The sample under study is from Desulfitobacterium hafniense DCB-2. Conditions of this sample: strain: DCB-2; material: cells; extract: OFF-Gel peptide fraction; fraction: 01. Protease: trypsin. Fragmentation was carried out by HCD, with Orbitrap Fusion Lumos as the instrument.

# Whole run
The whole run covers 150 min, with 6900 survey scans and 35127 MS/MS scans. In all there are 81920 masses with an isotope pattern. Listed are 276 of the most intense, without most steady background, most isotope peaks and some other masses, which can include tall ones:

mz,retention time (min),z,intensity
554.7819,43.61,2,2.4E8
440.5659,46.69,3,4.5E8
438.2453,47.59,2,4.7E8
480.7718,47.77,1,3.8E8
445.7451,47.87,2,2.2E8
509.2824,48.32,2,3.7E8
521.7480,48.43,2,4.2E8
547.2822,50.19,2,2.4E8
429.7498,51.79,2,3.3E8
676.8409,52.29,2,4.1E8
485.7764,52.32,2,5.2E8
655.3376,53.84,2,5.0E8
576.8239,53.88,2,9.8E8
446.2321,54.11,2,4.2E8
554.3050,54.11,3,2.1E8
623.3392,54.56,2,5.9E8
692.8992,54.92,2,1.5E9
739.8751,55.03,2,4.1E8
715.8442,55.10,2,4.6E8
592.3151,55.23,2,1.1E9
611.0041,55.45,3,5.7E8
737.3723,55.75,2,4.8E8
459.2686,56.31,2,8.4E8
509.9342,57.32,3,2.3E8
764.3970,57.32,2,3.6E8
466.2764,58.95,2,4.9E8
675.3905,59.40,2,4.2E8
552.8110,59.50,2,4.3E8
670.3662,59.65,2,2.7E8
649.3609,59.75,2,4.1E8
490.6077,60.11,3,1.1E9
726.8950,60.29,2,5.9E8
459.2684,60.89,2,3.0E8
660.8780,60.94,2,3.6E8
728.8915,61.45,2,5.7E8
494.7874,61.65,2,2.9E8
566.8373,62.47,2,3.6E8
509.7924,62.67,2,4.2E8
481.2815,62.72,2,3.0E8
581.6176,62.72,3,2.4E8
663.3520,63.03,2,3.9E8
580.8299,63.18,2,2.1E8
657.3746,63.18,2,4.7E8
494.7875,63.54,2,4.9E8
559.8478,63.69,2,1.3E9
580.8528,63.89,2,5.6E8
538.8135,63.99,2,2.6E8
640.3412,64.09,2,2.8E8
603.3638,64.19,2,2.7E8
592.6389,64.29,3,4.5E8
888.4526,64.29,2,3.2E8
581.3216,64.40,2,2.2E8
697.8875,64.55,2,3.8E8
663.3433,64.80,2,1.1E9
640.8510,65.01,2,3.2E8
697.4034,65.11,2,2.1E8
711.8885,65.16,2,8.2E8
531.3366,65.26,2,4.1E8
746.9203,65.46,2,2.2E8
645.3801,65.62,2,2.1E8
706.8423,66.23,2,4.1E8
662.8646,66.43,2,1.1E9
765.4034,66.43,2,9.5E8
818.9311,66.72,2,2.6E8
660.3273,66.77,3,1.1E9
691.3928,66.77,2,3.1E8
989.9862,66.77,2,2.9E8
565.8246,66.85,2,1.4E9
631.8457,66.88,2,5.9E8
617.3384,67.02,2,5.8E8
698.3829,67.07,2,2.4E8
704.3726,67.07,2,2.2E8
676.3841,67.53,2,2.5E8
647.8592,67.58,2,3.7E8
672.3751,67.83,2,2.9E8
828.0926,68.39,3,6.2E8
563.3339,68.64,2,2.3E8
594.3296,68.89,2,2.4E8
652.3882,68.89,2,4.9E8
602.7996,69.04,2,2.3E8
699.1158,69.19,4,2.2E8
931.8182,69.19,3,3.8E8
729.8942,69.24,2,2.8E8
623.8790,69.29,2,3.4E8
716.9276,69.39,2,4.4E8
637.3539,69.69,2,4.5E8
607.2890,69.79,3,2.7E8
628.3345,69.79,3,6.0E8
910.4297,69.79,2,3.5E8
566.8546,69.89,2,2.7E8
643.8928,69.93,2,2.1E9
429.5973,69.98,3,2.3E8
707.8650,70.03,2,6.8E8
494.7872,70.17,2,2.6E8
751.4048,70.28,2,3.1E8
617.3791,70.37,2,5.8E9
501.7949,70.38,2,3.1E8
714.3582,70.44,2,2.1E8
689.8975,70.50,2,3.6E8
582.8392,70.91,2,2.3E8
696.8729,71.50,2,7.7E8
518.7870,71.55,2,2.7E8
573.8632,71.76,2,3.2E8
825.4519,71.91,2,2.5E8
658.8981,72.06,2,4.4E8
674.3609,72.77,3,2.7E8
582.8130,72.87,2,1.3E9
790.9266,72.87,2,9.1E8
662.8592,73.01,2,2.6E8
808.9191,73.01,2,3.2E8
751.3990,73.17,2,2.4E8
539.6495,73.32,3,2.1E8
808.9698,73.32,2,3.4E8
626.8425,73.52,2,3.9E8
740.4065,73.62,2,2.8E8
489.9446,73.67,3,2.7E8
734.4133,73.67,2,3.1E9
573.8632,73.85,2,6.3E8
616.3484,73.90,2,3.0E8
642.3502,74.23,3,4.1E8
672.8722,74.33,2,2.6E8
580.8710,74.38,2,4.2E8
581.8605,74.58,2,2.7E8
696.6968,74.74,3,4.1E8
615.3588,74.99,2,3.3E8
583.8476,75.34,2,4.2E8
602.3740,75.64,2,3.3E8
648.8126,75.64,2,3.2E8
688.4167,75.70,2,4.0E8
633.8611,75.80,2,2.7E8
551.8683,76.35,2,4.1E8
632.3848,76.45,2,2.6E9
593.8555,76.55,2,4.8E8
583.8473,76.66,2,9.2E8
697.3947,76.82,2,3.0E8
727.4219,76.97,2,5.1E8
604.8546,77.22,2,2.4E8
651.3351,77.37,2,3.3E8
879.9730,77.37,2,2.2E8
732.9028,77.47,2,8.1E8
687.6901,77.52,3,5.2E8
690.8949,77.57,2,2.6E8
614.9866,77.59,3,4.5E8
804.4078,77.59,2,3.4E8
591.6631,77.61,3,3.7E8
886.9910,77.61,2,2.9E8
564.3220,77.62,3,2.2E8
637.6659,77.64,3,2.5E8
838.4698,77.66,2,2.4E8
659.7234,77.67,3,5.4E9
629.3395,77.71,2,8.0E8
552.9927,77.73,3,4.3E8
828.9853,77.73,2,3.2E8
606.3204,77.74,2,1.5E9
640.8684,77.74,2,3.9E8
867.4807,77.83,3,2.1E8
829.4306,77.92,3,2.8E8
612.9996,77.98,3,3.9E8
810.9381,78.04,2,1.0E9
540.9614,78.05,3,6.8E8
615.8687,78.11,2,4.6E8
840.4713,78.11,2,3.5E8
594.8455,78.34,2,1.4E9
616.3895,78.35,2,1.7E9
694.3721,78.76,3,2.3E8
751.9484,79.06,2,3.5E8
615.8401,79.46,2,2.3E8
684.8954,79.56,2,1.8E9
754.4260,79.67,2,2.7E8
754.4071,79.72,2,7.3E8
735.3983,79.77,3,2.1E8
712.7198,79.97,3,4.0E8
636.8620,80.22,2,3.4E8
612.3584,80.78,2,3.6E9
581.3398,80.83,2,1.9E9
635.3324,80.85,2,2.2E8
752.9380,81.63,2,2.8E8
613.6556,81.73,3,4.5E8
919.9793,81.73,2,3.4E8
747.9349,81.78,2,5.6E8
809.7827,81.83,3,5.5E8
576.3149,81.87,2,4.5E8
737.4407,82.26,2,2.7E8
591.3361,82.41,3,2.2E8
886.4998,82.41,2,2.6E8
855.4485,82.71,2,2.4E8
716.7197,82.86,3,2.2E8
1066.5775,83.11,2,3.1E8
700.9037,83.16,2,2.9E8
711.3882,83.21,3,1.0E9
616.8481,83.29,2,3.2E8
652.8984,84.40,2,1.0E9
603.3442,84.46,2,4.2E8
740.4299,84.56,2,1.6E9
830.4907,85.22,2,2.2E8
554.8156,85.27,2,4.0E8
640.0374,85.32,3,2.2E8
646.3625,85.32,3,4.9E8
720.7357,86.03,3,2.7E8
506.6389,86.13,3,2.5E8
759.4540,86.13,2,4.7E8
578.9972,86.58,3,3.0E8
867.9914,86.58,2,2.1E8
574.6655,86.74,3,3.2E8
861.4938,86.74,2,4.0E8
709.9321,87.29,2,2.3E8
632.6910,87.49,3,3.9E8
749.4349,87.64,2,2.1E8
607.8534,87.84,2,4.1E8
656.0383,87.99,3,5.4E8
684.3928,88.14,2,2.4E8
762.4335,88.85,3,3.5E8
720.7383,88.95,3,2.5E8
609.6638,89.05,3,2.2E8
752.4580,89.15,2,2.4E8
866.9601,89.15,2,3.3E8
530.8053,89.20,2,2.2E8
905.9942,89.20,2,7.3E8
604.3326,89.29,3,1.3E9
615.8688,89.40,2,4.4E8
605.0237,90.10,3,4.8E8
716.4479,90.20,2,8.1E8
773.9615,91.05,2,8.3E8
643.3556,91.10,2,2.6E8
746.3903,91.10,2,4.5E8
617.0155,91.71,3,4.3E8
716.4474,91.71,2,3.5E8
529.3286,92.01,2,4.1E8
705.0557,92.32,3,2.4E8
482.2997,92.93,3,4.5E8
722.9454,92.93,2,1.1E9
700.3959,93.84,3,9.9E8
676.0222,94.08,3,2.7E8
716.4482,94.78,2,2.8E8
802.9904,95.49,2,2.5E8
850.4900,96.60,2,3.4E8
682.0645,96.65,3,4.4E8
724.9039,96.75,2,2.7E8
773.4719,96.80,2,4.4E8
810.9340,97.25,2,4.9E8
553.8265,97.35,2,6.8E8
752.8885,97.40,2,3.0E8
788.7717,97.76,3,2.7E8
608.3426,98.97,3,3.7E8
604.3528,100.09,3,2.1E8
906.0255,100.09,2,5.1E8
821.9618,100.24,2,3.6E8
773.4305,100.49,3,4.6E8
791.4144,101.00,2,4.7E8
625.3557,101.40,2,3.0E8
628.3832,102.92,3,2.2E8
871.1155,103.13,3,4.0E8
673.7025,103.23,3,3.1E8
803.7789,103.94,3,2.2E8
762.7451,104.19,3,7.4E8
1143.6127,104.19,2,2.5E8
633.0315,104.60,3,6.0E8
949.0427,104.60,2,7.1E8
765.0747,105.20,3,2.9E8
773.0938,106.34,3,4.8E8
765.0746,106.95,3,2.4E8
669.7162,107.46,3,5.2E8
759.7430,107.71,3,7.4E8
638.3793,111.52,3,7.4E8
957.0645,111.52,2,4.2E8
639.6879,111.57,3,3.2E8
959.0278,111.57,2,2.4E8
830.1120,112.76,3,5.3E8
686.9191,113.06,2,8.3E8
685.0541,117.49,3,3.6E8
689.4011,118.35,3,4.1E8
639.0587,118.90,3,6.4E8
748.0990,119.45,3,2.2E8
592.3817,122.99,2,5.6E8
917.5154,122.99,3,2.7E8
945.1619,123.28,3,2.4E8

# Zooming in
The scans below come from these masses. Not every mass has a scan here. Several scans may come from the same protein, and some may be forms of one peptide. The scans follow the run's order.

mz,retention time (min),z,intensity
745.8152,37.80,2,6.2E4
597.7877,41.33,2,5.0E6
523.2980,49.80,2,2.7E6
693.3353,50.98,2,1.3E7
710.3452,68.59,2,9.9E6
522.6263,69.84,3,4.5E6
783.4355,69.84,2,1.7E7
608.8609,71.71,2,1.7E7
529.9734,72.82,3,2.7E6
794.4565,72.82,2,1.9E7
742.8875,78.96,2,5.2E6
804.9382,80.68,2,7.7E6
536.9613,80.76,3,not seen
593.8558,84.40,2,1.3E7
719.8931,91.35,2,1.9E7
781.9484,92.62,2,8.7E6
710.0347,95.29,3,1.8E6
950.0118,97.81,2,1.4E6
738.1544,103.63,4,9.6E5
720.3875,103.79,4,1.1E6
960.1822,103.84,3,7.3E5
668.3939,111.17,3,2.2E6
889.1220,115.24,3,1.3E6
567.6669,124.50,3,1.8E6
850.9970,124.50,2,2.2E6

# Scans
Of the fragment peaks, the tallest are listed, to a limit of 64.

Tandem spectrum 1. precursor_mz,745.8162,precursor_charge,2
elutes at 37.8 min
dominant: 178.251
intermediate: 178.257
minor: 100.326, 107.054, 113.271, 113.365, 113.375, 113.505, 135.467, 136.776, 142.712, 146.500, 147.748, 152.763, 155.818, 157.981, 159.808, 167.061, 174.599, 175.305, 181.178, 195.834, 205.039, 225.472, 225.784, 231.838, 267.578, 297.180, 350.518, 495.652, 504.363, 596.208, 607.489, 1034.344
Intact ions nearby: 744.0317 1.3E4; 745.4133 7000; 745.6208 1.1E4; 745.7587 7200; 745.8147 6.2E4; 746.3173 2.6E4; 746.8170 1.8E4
Proposed peptide: not identified

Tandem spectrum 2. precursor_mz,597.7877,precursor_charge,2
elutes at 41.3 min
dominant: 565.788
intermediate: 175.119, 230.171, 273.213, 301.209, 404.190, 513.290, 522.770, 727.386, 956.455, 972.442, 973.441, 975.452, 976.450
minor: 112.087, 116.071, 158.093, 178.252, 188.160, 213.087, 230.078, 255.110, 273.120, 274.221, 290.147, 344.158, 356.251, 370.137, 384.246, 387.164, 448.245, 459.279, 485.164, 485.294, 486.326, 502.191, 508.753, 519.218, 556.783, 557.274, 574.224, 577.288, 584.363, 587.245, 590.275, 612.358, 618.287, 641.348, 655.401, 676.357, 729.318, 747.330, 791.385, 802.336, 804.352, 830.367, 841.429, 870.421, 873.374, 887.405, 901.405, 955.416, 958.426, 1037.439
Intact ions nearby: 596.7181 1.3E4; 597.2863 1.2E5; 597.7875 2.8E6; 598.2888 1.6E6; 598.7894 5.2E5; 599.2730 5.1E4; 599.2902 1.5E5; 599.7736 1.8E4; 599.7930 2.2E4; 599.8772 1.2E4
Proposed peptide: [TMT6plex]-AM[Oxidation]EVDNDR, probability 99%
Fragment matches: 565.788 [precursor-CH4SO++], 175.119 [y1+], 404.190 [y3+], 727.386 [b5-CH4SO+], 230.171 [intact tag], 513.290 [b3-CH4SO+], 956.455 [b7-CH4SO+], 273.213 [a1+], 301.209 [b1+], 618.287 [y5+], 830.367 [y7-CH4SO+], 747.330 [y6+], 612.358 [b4-CH4SO+], 158.093 [y1-NH3+], 387.164 [y3-NH3+], 577.288 [b3+], 384.246 [b2-CH4SO+], 273.120 [y2-NH3+], 841.429 [b6-CH4SO+], 791.385 [b5+], 519.218 [y4+], 290.147 [y2+], 502.191 [y4-NH3+], 448.245 [b2+], 112.087 [R-NH3 immonium], 729.318 [y6-H2O+], 676.357 [b4+]

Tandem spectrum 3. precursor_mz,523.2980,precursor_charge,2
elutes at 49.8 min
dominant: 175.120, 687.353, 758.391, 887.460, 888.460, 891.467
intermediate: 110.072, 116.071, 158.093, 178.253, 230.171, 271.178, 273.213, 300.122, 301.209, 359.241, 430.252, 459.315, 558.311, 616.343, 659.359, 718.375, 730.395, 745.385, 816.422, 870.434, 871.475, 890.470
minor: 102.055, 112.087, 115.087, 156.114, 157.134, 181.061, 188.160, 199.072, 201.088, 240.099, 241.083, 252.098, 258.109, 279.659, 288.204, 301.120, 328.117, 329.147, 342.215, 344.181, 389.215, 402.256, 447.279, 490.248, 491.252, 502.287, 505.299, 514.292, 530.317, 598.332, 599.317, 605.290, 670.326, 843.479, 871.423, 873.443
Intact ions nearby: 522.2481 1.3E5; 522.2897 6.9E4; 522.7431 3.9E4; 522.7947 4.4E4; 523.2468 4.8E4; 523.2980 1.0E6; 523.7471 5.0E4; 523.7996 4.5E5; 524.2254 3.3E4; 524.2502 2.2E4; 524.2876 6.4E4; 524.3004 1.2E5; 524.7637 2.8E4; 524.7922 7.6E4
Proposed peptide: [TMT6plex]-AEQEALR, probability 99%
Fragment matches: 175.120 [y1+], 687.353 [b4+], 758.391 [b5+], 558.311 [b3+], 359.241 [y3+], 230.171 [intact tag], 430.252 [b2+], 158.093 [y1-NH3+], 616.343 [y5+], 271.178 [y2-NH3+], 659.359 [a4+], 730.395 [a5+], 745.385 [y6+], 871.475 [b6+], 301.209 [b1+], 273.213 [a1+], 402.256 [a2+], 258.109 [int. EQ], 240.099 [int. EQ-H2O], 112.087 [R-NH3 immonium], 530.317 [a3+], 329.147 [int. QEA], 102.055 [E immonium], 843.479 [a6+], 201.088 [int. EA], 514.292 [precursor-H2O++], 599.317 [y5-NH3+], 288.204 [y2+], 342.215 [y3-NH3+], 670.326 [b4-NH3+], 598.332 [y5-H2O+]

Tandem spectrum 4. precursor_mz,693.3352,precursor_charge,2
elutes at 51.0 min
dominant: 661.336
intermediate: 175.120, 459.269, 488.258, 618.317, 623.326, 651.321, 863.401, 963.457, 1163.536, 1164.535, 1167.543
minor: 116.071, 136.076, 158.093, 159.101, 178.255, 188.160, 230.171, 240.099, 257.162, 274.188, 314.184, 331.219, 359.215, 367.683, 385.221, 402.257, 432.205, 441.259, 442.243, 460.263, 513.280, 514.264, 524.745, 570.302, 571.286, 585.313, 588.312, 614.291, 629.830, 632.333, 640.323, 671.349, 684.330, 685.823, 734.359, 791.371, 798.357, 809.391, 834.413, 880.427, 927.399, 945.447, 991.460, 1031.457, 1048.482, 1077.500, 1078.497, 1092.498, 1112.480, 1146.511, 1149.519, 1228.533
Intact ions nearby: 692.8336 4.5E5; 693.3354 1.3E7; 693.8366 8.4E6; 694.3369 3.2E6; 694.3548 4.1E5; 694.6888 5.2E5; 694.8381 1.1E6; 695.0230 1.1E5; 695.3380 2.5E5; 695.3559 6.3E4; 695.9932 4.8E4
Proposed peptide: [TMT6plex]-EEYM[Oxidation]EQGVR, probability 99%
Fragment matches: 661.336 [precursor-CH4SO++], 623.326 [a3+], 488.258 [b2+], 175.120 [y1+], 863.401 [b5-CH4SO+], 651.321 [b3+], 963.457 [y8-CH4SO+], 459.269 [y4+], 359.215 [b1+], 230.171 [intact tag], 734.359 [b4-CH4SO+], 1048.482 [b7-CH4SO+], 834.413 [y7-CH4SO+], 570.302 [y5-H2O+], 991.460 [b6-CH4SO+], 460.263 [a2+], 331.219 [a1+], 158.093 [y1-NH3+], 671.349 [y6-CH4SO+], 588.312 [y5+], 314.184 [y3-NH3+], 442.243 [y4-NH3+], 257.162 [y2-NH3+], 571.286 [y5-NH3+], 798.357 [b4+], 927.399 [b5+], 1112.480 [b7+], 136.076 [Y immonium], 684.330 [precursor-H2O++], 441.259 [y4-H2O+], 274.188 [y2+]

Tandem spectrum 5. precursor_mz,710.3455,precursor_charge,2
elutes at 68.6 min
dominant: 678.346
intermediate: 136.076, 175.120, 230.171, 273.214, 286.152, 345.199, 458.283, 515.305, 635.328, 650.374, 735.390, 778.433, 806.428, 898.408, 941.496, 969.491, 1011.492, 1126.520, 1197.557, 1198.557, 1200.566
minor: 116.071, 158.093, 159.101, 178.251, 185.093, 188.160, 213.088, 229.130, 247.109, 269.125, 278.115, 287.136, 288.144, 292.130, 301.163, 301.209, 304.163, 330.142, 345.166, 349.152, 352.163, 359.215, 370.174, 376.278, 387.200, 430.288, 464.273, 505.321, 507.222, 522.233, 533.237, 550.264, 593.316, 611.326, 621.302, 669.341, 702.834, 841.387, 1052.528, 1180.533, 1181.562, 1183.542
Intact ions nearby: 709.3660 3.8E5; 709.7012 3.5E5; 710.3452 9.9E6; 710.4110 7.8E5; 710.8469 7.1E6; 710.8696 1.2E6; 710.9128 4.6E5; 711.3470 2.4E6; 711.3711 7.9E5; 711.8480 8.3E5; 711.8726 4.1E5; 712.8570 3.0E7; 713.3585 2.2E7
Proposed peptide: [TMT6plex]-DLGYGAYM[Oxidation]ER, probability 99%
Fragment matches: 678.346 [precursor-CH4SO++], 1011.492 [y9-CH4SO+], 806.428 [b6+], 735.390 [b5+], 345.199 [b1+], 941.496 [a7+], 175.120 [y1+], 136.076 [Y immonium], 230.171 [intact tag], 515.305 [b3+], 898.408 [y8-CH4SO+], 969.491 [b7+], 778.433 [a6+], 286.152 [y2-H2O+], 458.283 [b2+], 430.288 [a2+], 304.163 [y2+], 1052.528 [b8-CH4SO+], 158.093 [y1-NH3+], 841.387 [y7-CH4SO+], 287.136 [y2-NH3+], 292.130 [int. YGA], 621.302 [y5-CH4SO+], 550.264 [y4-CH4SO+], 278.115 [int. GYG], 349.152 [int. GYGA], 387.200 [y3-CH4SO+]

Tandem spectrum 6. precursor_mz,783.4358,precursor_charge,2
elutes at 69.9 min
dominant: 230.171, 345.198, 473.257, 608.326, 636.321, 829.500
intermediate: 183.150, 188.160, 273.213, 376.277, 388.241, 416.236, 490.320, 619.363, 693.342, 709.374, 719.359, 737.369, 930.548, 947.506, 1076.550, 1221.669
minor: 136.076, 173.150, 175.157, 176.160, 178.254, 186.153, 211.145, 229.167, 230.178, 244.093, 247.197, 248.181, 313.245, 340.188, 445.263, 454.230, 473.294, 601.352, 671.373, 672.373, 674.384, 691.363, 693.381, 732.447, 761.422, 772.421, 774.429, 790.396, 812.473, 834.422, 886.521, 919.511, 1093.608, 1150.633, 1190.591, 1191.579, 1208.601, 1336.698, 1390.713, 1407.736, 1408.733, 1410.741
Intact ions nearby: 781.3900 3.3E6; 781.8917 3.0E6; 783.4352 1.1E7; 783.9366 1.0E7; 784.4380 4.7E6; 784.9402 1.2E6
Proposed peptide: [TMT6plex]-DAGYTPIENK[TMT6plex], probability 99%
Fragment matches: 230.171 [intact tag], 829.500 [y5+], 636.321 [b4+], 345.198 [b1+], 608.326 [a4+], 473.257 [b3+], 737.369 [b5+], 490.320 [y2+], 619.363 [y3+], 709.374 [a5+], 376.277 [y1+], 416.236 [b2+], 388.241 [a2+], 719.359 [b5-H2O+], 930.548 [y6+], 947.506 [b7+], 183.150 [int. PI-CO], 1221.669 [y9+], 1076.550 [b8+], 919.511 [a7+], 340.188 [int. PIE], 732.447 [y4+], 1150.633 [y8+], 211.145 [int. PI], 445.263 [a3+], 136.076 [Y immonium], 601.352 [y3-H2O+], 473.294 [y2-NH3+], 812.473 [y5-NH3+], 834.422 [b6+], 1190.591 [b9+], 774.429 [precursor-H2O++], 1093.608 [y7+], 454.230 [int. PIEN], 244.093 [int. EN]

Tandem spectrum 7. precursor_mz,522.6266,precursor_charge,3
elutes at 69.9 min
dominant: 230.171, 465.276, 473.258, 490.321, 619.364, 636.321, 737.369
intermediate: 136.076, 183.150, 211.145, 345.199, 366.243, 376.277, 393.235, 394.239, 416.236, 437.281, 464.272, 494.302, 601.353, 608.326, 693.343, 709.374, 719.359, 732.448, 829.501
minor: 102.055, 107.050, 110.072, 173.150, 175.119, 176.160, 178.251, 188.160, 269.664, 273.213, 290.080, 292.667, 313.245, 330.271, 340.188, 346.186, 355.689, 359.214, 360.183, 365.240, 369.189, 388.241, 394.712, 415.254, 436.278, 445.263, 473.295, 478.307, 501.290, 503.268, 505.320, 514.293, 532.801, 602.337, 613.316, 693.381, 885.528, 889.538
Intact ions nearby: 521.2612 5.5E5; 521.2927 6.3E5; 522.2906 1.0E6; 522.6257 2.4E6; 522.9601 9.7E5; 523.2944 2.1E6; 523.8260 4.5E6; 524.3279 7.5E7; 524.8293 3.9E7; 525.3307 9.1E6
Same neutral mass as scan 6, at another charge and at about the same time. Shared peaks include scan 6's b3+, b4+, b5+, y1+, y2+, y3+, y4+ and y5+.
Proposed peptide: [TMT6plex]-DAGYTPIENK[TMT6plex], probability 99%
Fragment matches: 619.364 [y3+], 636.321 [b4+], 230.171 [intact tag], 473.258 [b3+], 737.369 [b5+], 490.321 [y2+], 719.359 [b5-H2O+], 183.150 [int. PI-CO], 608.326 [a4+], 376.277 [y1+], 136.076 [Y immonium], 732.448 [y4+], 709.374 [a5+], 829.501 [y5+], 601.353 [y3-H2O+], 416.236 [b2+], 345.199 [b1+], 211.145 [int. PI], 473.295 [y2-NH3+], 388.241 [a2+], 415.254 [y5++], 602.337 [y3-NH3+], 340.188 [int. PIE], 445.263 [a3+], 102.055 [E immonium]

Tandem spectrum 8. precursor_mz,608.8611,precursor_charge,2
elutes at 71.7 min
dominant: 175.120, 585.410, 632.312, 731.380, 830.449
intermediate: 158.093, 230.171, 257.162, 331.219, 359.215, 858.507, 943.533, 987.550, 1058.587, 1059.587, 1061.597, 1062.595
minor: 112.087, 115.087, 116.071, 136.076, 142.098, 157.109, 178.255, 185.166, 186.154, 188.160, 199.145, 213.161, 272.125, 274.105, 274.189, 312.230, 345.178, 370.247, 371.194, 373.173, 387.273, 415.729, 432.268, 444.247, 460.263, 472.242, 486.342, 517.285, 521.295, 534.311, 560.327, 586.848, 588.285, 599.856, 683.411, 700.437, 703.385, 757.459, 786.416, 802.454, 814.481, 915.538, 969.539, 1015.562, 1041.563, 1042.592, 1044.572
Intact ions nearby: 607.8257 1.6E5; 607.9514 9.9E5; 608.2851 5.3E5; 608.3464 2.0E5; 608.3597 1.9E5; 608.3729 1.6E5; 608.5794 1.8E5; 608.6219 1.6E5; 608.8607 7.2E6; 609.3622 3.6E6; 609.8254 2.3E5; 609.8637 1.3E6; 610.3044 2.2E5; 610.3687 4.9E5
Proposed peptide: [TMT6plex]-ETGDVVLVR, probability 99%
Fragment matches: 632.312 [b4+], 731.380 [b5+], 830.449 [b6+], 175.120 [y1+], 585.410 [y5+], 230.171 [intact tag], 858.507 [y8+], 943.533 [b7+], 359.215 [b1+], 257.162 [y2-NH3+], 331.219 [a1+], 158.093 [y1-NH3+], 274.105 [int. TGD], 757.459 [y7+], 185.166 [int. VL-CO], 370.247 [y3-NH3+], 274.189 [y2+], 802.454 [a6+], 213.161 [int. VL], 373.173 [int. TGDV], 703.385 [a5+], 387.273 [y3+], 460.263 [b2+], 486.342 [y4+], 199.145 [int. VV], 517.285 [b3+], 312.230 [int. VVL], 915.538 [a7+], 599.856 [precursor-H2O++], 432.268 [a2+], 112.087 [R-NH3 immonium], 272.125 [int. GDV], 700.437 [y6+], 683.411 [y6-NH3+], 371.194 [int. GDVV], 157.109 [y1-H2O+]

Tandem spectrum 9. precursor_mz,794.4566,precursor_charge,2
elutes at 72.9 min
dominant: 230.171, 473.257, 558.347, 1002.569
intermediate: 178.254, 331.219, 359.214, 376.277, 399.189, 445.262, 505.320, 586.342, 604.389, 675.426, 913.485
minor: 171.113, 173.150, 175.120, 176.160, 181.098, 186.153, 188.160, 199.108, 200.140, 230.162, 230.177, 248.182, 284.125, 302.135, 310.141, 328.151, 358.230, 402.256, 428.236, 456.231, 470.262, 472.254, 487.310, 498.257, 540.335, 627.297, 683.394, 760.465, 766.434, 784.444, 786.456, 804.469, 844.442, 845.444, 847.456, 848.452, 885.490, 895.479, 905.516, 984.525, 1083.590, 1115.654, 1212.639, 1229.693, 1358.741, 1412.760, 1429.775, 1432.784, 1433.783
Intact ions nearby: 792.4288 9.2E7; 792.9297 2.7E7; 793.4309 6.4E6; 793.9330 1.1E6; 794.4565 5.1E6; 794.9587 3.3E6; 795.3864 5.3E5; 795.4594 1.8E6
Proposed peptide: [TMT6plex]-ENIPTEAVEK[TMT6plex], probability 99%
Fragment matches: 473.257 [b2+], 230.171 [intact tag], 1002.569 [y7+], 558.347 [a3+], 359.214 [b1+], 586.342 [b3+], 376.277 [y1+], 445.262 [a2+], 505.320 [y2+], 331.219 [a1+], 675.426 [y4+], 399.189 [int. PTEA], 913.485 [b6+], 604.389 [y3+], 984.525 [b7+], 905.516 [y6+], 804.469 [y5+], 328.151 [int. PTE], 310.141 [int. PTE-H2O], 1083.590 [b8+], 199.108 [int. PT], 784.444 [b5+], 498.257 [int. PTEAV], 786.456 [y5-H2O+], 171.113 [int. AV], 456.231 [b2-NH3+], 302.135 [int. TEA], 885.490 [a6+], 1212.639 [b9+], 1115.654 [y8+], 181.098 [int. PT-H2O], 683.394 [b4+], 895.479 [b6-H2O+], 487.310 [y2-H2O+], 766.434 [b5-H2O+], 1229.693 [y9+], 627.297 [int. PTEAVE], 284.125 [int. TEA-H2O]

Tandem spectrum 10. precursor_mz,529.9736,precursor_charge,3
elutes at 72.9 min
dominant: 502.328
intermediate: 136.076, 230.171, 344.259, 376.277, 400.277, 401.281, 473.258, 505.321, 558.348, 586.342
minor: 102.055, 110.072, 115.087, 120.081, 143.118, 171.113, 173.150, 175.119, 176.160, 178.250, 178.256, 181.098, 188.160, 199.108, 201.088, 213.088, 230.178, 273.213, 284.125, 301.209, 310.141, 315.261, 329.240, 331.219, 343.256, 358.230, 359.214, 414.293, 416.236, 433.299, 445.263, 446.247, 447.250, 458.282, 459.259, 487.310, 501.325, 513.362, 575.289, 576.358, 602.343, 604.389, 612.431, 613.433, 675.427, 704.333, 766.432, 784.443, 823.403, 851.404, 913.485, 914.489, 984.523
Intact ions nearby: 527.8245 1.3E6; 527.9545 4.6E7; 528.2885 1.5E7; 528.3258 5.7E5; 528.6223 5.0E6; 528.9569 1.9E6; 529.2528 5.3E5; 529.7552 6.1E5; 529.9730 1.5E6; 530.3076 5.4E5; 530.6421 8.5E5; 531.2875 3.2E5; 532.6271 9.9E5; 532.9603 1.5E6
Same neutral mass as scan 9, at another charge and at about the same time. The peaks in common include scan 9's b3+, b5+, b6+, b7+, y1+, y2+, y3+ and y4+.
Proposed peptide: [TMT6plex]-ENIPTEAVEK[TMT6plex], probability 99%
Fragment matches: 230.171 [intact tag], 505.321 [y2+], 586.342 [b3+], 376.277 [y1+], 473.258 [b2+], 558.348 [a3+], 604.389 [y3+], 102.055 [E immonium], 675.427 [y4+], 359.214 [b1+], 766.432 [b5-H2O+], 487.310 [y2-H2O+], 784.443 [b5+], 913.485 [b6+], 445.263 [a2+], 984.523 [b7+], 331.219 [a1+]

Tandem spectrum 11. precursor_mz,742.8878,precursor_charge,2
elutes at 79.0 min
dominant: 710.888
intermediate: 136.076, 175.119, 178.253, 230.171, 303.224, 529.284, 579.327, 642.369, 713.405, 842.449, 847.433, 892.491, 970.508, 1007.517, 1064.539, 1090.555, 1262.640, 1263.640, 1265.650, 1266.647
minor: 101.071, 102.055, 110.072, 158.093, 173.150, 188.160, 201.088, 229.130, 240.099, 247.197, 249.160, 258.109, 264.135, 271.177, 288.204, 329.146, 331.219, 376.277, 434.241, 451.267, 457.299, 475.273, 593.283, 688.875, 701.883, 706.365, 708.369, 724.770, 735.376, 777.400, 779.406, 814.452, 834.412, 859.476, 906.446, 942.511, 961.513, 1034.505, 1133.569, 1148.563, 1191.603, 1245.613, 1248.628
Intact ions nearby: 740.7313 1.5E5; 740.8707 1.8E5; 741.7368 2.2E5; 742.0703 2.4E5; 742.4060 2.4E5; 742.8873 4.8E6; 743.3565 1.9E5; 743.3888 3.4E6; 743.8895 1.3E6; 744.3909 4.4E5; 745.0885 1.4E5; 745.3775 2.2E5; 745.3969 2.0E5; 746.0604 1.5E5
Proposed peptide: [TMT6plex]-TM[Oxidation]DIAEQYLR, probability 99%
Fragment matches: 710.888 [precursor-CH4SO++], 892.491 [y7+], 175.119 [y1+], 529.284 [b3-CH4SO+], 230.171 [intact tag], 842.449 [b6-CH4SO+], 713.405 [b5-CH4SO+], 970.508 [b7-CH4SO+], 579.327 [y4+], 1090.555 [y9-CH4SO+], 303.224 [a1+], 136.076 [Y immonium], 1007.517 [y8+], 642.369 [b4-CH4SO+], 331.219 [b1+], 271.177 [y2-NH3+], 779.406 [y6+], 158.093 [y1-NH3+], 1133.569 [b8-CH4SO+], 593.283 [b3+], 777.400 [b5+], 1034.505 [b7+], 434.241 [y3-NH3+], 906.446 [b6+], 706.365 [b4+], 288.204 [y2+], 329.146 [int. AEQ], 708.369 [y5+], 101.071 [Q immonium], 451.267 [y3+], 102.055 [E immonium]

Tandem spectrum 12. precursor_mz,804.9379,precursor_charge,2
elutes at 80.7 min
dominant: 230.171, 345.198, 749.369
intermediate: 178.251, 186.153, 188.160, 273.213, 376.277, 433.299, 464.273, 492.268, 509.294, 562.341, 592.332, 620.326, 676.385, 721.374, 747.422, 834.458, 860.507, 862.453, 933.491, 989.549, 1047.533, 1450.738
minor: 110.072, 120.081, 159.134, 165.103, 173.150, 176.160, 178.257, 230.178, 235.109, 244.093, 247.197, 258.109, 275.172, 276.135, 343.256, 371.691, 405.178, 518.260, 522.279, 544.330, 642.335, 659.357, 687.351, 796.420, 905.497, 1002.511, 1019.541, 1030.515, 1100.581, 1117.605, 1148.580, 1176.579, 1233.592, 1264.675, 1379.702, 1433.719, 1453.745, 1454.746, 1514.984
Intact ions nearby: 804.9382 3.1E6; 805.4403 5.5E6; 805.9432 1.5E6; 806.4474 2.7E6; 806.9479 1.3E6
Proposed peptide: [TMT6plex]-DFQELANEGK[TMT6plex], probability 99%
Fragment matches: 230.171 [intact tag], 749.369 [b4+], 345.198 [b1+], 620.326 [b3+], 433.299 [y2+], 721.374 [a4+], 862.453 [b5+], 747.422 [y5+], 492.268 [b2+], 464.273 [a2+], 860.507 [y6+], 676.385 [y4+], 933.491 [b6+], 376.277 [y1+], 592.332 [a3+], 1047.533 [b7+], 562.341 [y3+], 834.458 [a5+], 989.549 [y7+], 120.081 [F immonium], 1176.579 [b8+], 1264.675 [y9+], 1100.581 [y8-NH3+], 544.330 [y3-H2O+], 1148.580 [a8+], 1019.541 [a7+], 405.178 [int. FQE], 276.135 [int. FQ], 796.420 [precursor-NH3++], 659.357 [y4-NH3+], 518.260 [int. FQEL], 244.093 [int. NE], 1233.592 [b9+], 1117.605 [y8+], 1030.515 [b7-NH3+], 905.497 [a6+], 258.109 [int. QE]

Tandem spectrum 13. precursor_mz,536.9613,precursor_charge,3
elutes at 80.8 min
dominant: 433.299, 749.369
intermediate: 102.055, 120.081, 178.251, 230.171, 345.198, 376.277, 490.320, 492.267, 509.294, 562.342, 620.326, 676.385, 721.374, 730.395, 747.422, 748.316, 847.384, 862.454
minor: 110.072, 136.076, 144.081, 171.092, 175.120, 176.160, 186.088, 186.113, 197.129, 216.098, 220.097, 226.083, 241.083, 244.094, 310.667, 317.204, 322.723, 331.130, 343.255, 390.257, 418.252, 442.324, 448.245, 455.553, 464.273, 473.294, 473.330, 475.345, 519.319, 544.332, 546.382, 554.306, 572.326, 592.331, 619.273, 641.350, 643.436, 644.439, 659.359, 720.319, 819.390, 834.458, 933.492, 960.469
The same neutral mass as scan 12, in a different charge state and at about the same time. Recurring here: that scan's b4+, b5+, b6+, y1+, y2+, y3+, y4+ and y5+.
Proposed peptide: [TMT6plex]-DFQELANEGK[TMT6plex], probability 99%
Fragment matches: 749.369 [b4+], 433.299 [y2+], 620.326 [b3+], 230.171 [intact tag], 376.277 [y1+], 492.267 [b2+], 676.385 [y4+], 345.198 [b1+], 721.374 [a4+], 562.342 [y3+], 862.454 [b5+], 730.395 [y5-NH3+], 102.055 [E immonium], 747.422 [y5+], 120.081 [F immonium], 659.359 [y4-NH3+], 592.331 [a3+], 544.332 [y3-H2O+], 933.492 [b6+], 464.273 [a2+], 834.458 [a5+], 317.204 [a1+], 216.098 [int. NE-CO], 244.094 [int. NE], 226.083 [int. NE-H2O], 186.088 [int. AN]

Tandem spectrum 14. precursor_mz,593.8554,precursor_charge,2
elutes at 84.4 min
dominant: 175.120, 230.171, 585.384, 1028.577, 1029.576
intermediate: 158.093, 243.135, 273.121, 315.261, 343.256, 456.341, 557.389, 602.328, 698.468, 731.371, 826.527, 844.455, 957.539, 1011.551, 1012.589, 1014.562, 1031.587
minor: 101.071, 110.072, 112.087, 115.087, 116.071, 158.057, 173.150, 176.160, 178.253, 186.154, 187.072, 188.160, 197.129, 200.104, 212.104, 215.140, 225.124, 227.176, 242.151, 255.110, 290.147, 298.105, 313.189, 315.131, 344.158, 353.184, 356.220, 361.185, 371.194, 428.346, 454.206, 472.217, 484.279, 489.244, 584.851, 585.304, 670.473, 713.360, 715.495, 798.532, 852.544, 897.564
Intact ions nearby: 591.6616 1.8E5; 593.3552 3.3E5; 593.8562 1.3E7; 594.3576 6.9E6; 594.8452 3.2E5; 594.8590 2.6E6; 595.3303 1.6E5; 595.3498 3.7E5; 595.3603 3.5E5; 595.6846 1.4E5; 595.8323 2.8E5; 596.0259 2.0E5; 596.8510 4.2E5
Proposed peptide: [TMT6plex]-LLELQADR, probability 99%
Fragment matches: 585.384 [b3+], 175.120 [y1+], 230.171 [intact tag], 844.455 [y7+], 698.468 [b4+], 343.256 [b1+], 602.328 [y5+], 456.341 [b2+], 315.261 [a1+], 826.527 [b5+], 1012.589 [b7+], 158.093 [y1-NH3+], 731.371 [y6+], 273.121 [y2-NH3+], 243.135 [int. LE], 557.389 [a3+], 344.158 [y3-NH3+], 242.151 [int. LQ], 897.564 [b6+], 361.185 [y3+], 101.071 [Q immonium], 356.220 [int. LEL], 670.473 [a4+], 215.140 [int. LE-CO], 489.244 [y4+], 112.087 [R-NH3 immonium], 290.147 [y2+], 428.346 [a2+], 798.532 [a5+], 472.217 [y4-NH3+], 353.184 [int. ELQ-H2O], 225.124 [int. LE-H2O], 315.131 [int. QAD], 584.851 [precursor-H2O++], 371.194 [int. ELQ], 585.304 [y5-NH3+], 484.279 [int. LELQ], 713.360 [y6-H2O+], 200.104 [int. QA], 313.189 [int. LQA], 187.072 [int. AD]

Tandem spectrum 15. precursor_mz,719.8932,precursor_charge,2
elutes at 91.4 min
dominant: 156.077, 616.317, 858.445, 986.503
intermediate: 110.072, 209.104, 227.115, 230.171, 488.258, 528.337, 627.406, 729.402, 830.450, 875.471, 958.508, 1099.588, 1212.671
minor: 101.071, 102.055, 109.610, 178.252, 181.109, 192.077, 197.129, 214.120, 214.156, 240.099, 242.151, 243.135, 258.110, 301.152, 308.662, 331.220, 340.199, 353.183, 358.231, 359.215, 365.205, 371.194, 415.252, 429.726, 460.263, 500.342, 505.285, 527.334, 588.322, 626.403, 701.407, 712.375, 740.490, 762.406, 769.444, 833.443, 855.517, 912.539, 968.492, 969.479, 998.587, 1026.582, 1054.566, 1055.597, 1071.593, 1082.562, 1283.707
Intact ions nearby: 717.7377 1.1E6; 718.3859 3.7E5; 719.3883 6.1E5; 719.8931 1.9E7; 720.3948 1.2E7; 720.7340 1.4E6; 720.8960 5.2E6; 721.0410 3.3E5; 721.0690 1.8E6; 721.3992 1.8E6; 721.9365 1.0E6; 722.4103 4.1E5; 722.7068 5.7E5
Proposed peptide: [TMT6plex]-EEQLEQILAH, probability 99%
Fragment matches: 986.503 [b6+], 156.077 [y1+], 858.445 [b5+], 616.317 [b3+], 729.402 [b4+], 110.072 [H immonium], 1099.588 [b7+], 227.115 [y2+], 958.508 [a6+], 488.258 [b2+], 830.450 [a5+], 230.171 [intact tag], 209.104 [y2-H2O+], 1212.671 [b8+], 701.407 [a4+], 359.215 [b1+], 588.322 [a3+], 1071.593 [a7+], 340.199 [y3+], 240.099 [int. EQ-H2O], 460.263 [a2+], 258.110 [int. EQ], 101.071 [Q immonium], 102.055 [E immonium], 331.220 [a1+], 968.492 [b6-H2O+], 371.194 [int. EQL], 243.135 [int. LE], 969.479 [b6-NH3+], 1082.562 [b7-NH3+], 214.156 [int. QL-CO], 1283.707 [b9+], 353.183 [int. EQL-H2O], 712.375 [b4-NH3+], 242.151 [int. QL]

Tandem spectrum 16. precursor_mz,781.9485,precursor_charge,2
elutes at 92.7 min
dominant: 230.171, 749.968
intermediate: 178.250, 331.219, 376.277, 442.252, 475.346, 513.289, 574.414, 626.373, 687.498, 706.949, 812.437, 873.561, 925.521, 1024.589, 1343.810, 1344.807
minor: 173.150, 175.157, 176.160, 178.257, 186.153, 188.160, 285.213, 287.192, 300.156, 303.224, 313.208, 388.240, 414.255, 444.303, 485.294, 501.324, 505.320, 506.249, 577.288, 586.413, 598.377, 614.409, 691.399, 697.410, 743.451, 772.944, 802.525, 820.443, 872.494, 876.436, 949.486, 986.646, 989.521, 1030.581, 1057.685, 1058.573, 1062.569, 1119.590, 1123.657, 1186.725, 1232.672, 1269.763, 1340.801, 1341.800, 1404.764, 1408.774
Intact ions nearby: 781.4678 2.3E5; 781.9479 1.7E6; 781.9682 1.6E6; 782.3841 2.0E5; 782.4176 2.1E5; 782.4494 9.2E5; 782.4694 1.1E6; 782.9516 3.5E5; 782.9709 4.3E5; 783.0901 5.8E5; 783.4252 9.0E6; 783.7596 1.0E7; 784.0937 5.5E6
Proposed peptide: [TMT6plex]-TIGLEEWEK[TMT6plex], probability 99%
Fragment matches: 230.171 [intact tag], 376.277 [y1+], 331.219 [b1+], 501.324 [b3+], 1119.590 [y7+], 872.494 [b6+], 743.451 [b5+], 444.303 [b2+], 691.399 [y3+], 505.320 [y2+], 820.443 [y4+], 586.413 [a4+], 303.224 [a1+], 614.409 [b4+], 949.486 [y5+], 300.156 [int. GLE], 1062.569 [y6+], 1232.672 [y8+], 1030.581 [a7+], 772.944 [precursor-H2O++], 1058.573 [b7+]

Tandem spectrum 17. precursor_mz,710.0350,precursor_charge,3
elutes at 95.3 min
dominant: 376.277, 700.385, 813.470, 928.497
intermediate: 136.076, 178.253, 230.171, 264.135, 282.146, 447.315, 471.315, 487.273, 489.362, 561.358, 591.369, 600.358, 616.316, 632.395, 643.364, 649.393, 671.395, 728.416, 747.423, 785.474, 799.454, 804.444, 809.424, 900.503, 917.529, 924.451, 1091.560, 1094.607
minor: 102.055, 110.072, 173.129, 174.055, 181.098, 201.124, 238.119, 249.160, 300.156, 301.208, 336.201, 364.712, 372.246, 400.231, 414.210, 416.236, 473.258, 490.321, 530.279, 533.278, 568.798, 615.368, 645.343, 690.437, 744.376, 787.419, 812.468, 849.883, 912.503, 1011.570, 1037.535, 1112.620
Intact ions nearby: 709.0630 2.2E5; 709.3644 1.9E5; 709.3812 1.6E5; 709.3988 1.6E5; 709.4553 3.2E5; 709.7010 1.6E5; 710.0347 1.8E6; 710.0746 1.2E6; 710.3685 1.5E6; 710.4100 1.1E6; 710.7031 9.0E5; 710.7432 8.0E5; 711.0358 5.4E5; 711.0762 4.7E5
Proposed peptide: [TMT6plex]-AAVEAGAEYIDC[Carbamidomethyl]C[Carbamidomethyl]LK[TMT6plex], probability 99%
Fragment matches: 376.277 [y1+], 928.497 [b8+], 230.171 [intact tag], 136.076 [Y immonium], 728.416 [b6+], 924.451 [y5+], 799.454 [b7+], 600.358 [b4+], 489.362 [y2+], 282.146 [int. AVE-H2O], 649.393 [y3+], 809.424 [y4+], 471.315 [b3+], 671.395 [b5+], 1091.560 [b9+], 900.503 [a8+], 372.246 [b2+], 1037.535 [y6+], 301.208 [b1+], 102.055 [E immonium], 300.156 [int. AVE]

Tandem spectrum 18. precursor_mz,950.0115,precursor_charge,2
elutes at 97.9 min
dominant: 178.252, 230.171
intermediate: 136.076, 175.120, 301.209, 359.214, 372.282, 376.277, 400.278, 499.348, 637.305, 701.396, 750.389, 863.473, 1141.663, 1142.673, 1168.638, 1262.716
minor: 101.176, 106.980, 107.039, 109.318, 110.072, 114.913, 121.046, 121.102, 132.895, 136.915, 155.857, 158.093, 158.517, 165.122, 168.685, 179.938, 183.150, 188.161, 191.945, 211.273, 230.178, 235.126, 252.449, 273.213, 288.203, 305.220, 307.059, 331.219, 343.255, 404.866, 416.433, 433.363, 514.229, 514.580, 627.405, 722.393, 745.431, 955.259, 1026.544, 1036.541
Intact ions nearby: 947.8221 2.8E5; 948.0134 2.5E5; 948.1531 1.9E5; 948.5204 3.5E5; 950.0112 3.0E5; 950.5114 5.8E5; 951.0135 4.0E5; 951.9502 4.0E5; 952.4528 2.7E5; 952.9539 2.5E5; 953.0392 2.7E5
Proposed peptide: [TMT6plex]-EYDIIYQGGITLER, probability 95%
Fragment matches: 230.171 [intact tag], 637.305 [b3+], 175.120 [y1+], 863.473 [b5+], 750.389 [b4+], 136.076 [Y immonium], 1262.716 [y11+], 359.214 [b1+], 722.393 [a4+], 1036.541 [y9+], 1026.544 [b6+], 331.219 [a1+], 158.093 [y1-NH3+]

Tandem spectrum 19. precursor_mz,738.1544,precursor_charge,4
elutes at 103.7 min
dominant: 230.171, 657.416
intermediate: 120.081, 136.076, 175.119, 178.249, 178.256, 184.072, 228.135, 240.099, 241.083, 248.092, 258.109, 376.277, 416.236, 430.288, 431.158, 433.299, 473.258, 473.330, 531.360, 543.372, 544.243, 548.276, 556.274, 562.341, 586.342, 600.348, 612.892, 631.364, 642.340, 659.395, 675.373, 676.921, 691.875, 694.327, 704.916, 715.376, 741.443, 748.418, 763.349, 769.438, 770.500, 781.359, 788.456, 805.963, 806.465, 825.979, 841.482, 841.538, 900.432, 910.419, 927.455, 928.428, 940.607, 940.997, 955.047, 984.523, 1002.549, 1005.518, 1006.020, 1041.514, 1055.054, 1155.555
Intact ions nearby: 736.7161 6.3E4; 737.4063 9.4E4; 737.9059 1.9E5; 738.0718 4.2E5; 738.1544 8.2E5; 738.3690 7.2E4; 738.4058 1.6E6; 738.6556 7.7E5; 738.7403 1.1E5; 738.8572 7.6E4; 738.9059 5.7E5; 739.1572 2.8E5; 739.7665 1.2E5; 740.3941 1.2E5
Proposed peptide: [TMT6plex]-ENIPTEAVEK[TMT6plex]DFQELANEGK[TMT6plex] selected as M+1, probability 80%
Fragment matches: 230.171 [intact tag], 120.081 [F immonium], 376.277 [y1+], 586.342 [b3+], 433.299 [y2+], 473.258 [b2+], 562.341 [y3+], 984.523 [b7+]

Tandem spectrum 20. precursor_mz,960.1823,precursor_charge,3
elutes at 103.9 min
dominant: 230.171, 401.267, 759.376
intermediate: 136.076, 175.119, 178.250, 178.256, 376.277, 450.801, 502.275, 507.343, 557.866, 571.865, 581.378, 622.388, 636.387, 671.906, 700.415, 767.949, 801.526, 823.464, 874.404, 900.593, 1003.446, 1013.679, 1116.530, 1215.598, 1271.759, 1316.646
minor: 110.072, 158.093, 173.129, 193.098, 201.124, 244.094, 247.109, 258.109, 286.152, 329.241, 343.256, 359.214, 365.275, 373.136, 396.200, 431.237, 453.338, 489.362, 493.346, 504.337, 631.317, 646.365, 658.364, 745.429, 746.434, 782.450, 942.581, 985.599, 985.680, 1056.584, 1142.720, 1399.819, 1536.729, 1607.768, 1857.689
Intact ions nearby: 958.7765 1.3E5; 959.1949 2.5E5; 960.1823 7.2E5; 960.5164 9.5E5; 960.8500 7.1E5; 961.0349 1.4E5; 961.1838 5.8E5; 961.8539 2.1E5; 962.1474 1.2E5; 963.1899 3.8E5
Proposed peptide: [TMT6plex]-VK[TMT6plex]DVIEEAGYTVIEDQEAQQR, probability 99%
Fragment matches: 401.267 [b3++], 230.171 [intact tag], 759.376 [y6+], 636.387 [b7++], 700.415 [b9++], 1116.530 [y9+], 671.906 [b8++], 450.801 [b4++], 1003.446 [y8+], 571.865 [b6++], 874.404 [y7+], 507.343 [b5++], 801.526 [b3+], 502.275 [y4+], 1215.598 [y10+], 136.076 [Y immonium], 175.119 [y1+], 1316.646 [y11+], 823.464 [b11-H2O++], 900.593 [b4+], 1013.679 [b5+], 1271.759 [b7+], 1399.819 [b9+], 158.093 [y1-NH3+], 173.129 [int. TV-CO], 1536.729 [y13+], 631.317 [y5+], 373.136 [int. EDQ], 1142.720 [b6+], 201.124 [int. TV], 431.237 [y3+], 1607.768 [y14+], 286.152 [y2-NH3+], 258.109 [int. QE], 985.680 [a5+], 329.241 [b1+], 244.094 [int. DQ]

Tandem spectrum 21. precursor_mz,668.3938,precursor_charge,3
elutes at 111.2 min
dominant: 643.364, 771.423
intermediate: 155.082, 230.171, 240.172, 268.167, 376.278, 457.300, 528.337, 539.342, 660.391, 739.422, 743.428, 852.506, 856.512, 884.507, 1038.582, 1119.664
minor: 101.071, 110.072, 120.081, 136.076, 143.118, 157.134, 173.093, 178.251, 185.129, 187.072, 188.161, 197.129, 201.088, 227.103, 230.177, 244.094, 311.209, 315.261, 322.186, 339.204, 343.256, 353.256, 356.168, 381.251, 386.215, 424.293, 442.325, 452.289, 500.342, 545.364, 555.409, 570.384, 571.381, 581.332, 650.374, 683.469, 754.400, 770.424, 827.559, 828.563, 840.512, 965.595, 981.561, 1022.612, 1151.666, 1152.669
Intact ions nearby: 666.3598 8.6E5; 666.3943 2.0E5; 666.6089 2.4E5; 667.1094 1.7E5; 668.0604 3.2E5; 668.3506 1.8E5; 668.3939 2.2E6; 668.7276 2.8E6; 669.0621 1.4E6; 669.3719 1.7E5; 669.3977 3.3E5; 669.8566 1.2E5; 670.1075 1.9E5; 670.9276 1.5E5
Proposed peptide: [TMT6plex]-LNADQIPGILAEYK[TMT6plex], probability 99%
Fragment matches: 771.423 [b5+], 643.364 [b4+], 884.507 [b6+], 739.422 [y4+], 155.082 [int. PG], 539.342 [y2+], 268.167 [int. IPG], 376.278 [y1+], 230.171 [intact tag], 852.506 [y5+], 1038.582 [b8+], 743.428 [a5+], 1119.664 [y8+], 856.512 [a6+], 457.300 [b2+], 528.337 [b3+], 343.256 [b1+], 381.251 [int. IPGI], 650.374 [y3-H2O+], 1022.612 [y7+], 136.076 [Y immonium], 157.134 [int. LA-CO], 185.129 [int. LA], 315.261 [a1+], 500.342 [a3+], 1152.669 [b9+ isotope], 101.071 [Q immonium], 339.204 [int. QIP], 1151.666 [b9+], 173.093 [int. AE-CO], 452.289 [int. PGILA], 754.400 [b5-NH3+], 201.088 [int. AE], 581.332 [int. PGILAE], 965.595 [y6+], 244.094 [int. DQ], 187.072 [int. AD], 981.561 [b7+]

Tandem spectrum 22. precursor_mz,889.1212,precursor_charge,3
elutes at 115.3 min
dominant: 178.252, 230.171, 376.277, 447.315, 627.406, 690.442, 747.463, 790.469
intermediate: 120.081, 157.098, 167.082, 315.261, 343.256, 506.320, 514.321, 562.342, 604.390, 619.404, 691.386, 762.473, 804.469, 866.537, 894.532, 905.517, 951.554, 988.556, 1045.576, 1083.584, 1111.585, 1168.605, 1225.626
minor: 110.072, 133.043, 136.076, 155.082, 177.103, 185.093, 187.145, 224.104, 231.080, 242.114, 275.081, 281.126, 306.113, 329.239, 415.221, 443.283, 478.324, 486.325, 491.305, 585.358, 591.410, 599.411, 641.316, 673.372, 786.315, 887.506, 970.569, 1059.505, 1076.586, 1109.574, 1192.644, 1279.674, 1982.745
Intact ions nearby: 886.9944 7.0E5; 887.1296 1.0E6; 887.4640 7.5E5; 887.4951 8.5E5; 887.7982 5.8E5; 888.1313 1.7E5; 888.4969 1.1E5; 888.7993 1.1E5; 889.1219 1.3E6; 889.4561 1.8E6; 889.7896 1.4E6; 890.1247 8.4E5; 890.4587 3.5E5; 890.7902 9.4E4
Proposed peptide: [TMT6plex]-LYLAGFGC[Carbamidomethyl]GGPSFGM[Oxidation]TLEDAK[TMT6plex], probability 99%
Fragment matches: 376.277 [y1+], 747.463 [b5+], 230.171 [intact tag], 447.315 [y2+], 690.442 [b4+], 619.404 [b3+], 506.320 [b2+], 1225.626 [b10+], 562.342 [y3+], 691.386 [y4+], 894.532 [b6+], 343.256 [b1+], 1045.576 [y8-CH4SO+], 120.081 [F immonium], 804.469 [y5+], 951.554 [b7+], 1168.605 [b9+], 866.537 [a6+], 905.517 [y6+], 157.098 [int. PS-CO], 1111.585 [b8+], 315.261 [a1+], 1083.584 [a8+], 988.556 [y7-CH4SO+], 167.082 [int. PS-H2O], 478.324 [a2+], 185.093 [int. PS], 224.104 [int. GPS-H2O], 155.082 [int. GP], 591.410 [a3+], 1192.644 [y9-CH4SO+], 887.506 [y6-H2O+], 133.043 [C(cam) immonium], 1109.574 [y8+], 1279.674 [y10-CH4SO+], 136.076 [Y immonium], 673.372 [y4-H2O+], 306.113 [int. GM[Oxidation]T], 242.114 [int. GPS], 275.081 [int. GC[Carbamidomethyl]G]

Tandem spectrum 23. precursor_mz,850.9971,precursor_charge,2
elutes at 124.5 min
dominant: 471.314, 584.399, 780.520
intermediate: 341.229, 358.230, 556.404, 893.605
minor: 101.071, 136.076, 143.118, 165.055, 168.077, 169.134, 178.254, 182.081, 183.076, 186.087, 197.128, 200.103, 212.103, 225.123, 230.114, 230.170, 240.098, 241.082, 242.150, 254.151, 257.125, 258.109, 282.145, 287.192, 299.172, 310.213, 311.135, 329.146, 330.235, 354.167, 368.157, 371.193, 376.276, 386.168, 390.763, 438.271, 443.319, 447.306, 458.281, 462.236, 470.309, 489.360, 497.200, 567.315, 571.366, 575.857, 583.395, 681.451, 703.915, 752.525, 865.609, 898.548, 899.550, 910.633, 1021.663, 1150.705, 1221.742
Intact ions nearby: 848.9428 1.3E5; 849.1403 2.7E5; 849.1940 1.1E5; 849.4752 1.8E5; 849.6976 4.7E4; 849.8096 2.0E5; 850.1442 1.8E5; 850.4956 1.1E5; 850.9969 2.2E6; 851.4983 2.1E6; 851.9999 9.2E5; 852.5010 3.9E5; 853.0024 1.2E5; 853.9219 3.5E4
Proposed peptide: [TMT6plex]-GALIPVLQEAQGLY, probability 99%
Fragment matches: 584.399 [b4+], 471.314 [b3+], 780.520 [b6+], 893.605 [b7+], 556.404 [a4+], 358.230 [b2+], 258.109 [int. QE], 242.150 [int. LQ], 443.319 [a3+], 197.128 [int. PV], 752.525 [a6+], 1021.663 [b8+], 438.271 [int. PVLQ], 257.125 [int. AQG], 186.087 [int. QG], 681.451 [b5+], 200.103 [int. AQ], 169.134 [int. PV-CO], 310.213 [int. IPV], 240.098 [int. QE-H2O], 1150.705 [b9+], 230.170 [intact tag], 371.193 [int. LQE], 567.315 [int. PVLQE], 311.135 [int. QEA-H2O], 330.235 [a2+], 329.146 [int. QEA], 182.081 [y1+], 299.172 [int. QGL], 101.071 [Q immonium], 136.076 [Y immonium], 865.609 [a7+], 386.168 [int. EAQG], 287.192 [b1+], 230.114 [int. QE-CO], 462.236 [y4-H2O+], 1221.742 [b10+]

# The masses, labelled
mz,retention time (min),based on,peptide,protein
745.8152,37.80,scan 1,unknown,-
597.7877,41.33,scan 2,[TMT6plex]-AM[Oxidation]EVDNDR,Dhaf_1245
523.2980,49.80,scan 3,[TMT6plex]-AEQEALR,Uncharacterized protein (B8FWG6)
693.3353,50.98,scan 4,[TMT6plex]-EEYM[Oxidation]EQGVR,Glycosyl transferase group 1 (B8FWJ9)
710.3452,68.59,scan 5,[TMT6plex]-DLGYGAYM[Oxidation]ER,Copper-exporting P-type ATPase (B8FRI3)
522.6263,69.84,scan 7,[TMT6plex]-DAGYTPIENK[TMT6plex],Copper-exporting P-type ATPase (B8FRI3)
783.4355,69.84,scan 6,[TMT6plex]-DAGYTPIENK[TMT6plex],Copper-exporting P-type ATPase (B8FRI3)
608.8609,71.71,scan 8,[TMT6plex]-ETGDVVLVR,Copper-exporting P-type ATPase (B8FRI3)
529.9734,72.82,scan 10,[TMT6plex]-ENIPTEAVEK[TMT6plex],Copper-exporting P-type ATPase (B8FRI3)
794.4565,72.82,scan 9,[TMT6plex]-ENIPTEAVEK[TMT6plex],Copper-exporting P-type ATPase (B8FRI3)
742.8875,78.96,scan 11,[TMT6plex]-TM[Oxidation]DIAEQYLR,Dhaf_1245
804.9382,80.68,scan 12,[TMT6plex]-DFQELANEGK[TMT6plex],Copper-exporting P-type ATPase (B8FRI3)
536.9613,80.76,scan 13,[TMT6plex]-DFQELANEGK[TMT6plex],Copper-exporting P-type ATPase (B8FRI3)
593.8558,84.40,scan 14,[TMT6plex]-LLELQADR,Copper-exporting P-type ATPase (B8FRI3)
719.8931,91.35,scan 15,[TMT6plex]-EEQLEQILAH,NADH dehydrogenase (Ubiquinone) 24 kDa subunit (B8G2D4)
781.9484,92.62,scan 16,[TMT6plex]-TIGLEEWEK[TMT6plex],Uncharacterized protein (B8FWG6)
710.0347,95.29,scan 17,[TMT6plex]-AAVEAGAEYIDC[Carbamidomethyl]C[Carbamidomethyl]LK[TMT6plex],Dhaf_1245
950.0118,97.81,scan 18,[TMT6plex]-EYDIIYQGGITLER,Glycosyl transferase group 1 (B8FWJ9)
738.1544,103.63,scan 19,[TMT6plex]-ENIPTEAVEK[TMT6plex]DFQELANEGK[TMT6plex] selected as M+1 (uncertain),"Copper-exporting P-type ATPase (B8FRI3), if the peptide is right"
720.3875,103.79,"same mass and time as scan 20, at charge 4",[TMT6plex]-VK[TMT6plex]DVIEEAGYTVIEDQEAQQR,Copper-exporting P-type ATPase (B8FRI3)
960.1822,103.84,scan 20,[TMT6plex]-VK[TMT6plex]DVIEEAGYTVIEDQEAQQR,Copper-exporting P-type ATPase (B8FRI3)
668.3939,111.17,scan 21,[TMT6plex]-LNADQIPGILAEYK[TMT6plex],NADH dehydrogenase (Ubiquinone) 24 kDa subunit (B8G2D4)
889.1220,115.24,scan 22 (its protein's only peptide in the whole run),[TMT6plex]-LYLAGFGC[Carbamidomethyl]GGPSFGM[Oxidation]TLEDAK[TMT6plex],HesB/YadR/YfhF-family protein (B8G1I0) (rests on one peptide)
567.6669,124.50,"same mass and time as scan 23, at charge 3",[TMT6plex]-GALIPVLQEAQGLY,NADH dehydrogenase (Ubiquinone) 24 kDa subunit (B8G2D4)
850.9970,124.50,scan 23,[TMT6plex]-GALIPVLQEAQGLY,NADH dehydrogenase (Ubiquinone) 24 kDa subunit (B8G2D4)

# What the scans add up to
- Scans 2, 11 and 17: 3 peptides of 4-hydroxy-2-oxovalerate aldolase (Dhaf_1245, B8G187). These scans cover residues 207-221, 253-262 and 268-275 of its 333 residues.
- Scans 3 and 16: 2 peptides of Uncharacterized protein (Dhaf_2753, B8FWG6). These scans cover residues 19-34 of its 57 residues.
- Scans 4 and 18: 2 peptides of Glycosyl transferase group 1 (Dhaf_4496, B8FWJ9). These scans cover residues 41-49 and 185-198 of its 374 residues.
- Scans 5, 6, 7, 8, 9, 10, 12, 13, 14 and 20: 7 peptides of Copper-exporting P-type ATPase (Dhaf_3727, B8FRI3). These scans cover residues 58-78, 241-250, 313-322, 456-463, 751-770 and 886-894 of its 976 residues. Scan 19 may belong here too.
- Scans 15, 21 and 23: 3 peptides of NADH dehydrogenase (Ubiquinone) 24 kDa subunit (Dhaf_1396, B8G2D4). These scans cover residues 13-22, 28-41 and 147-160 of its 160 residues.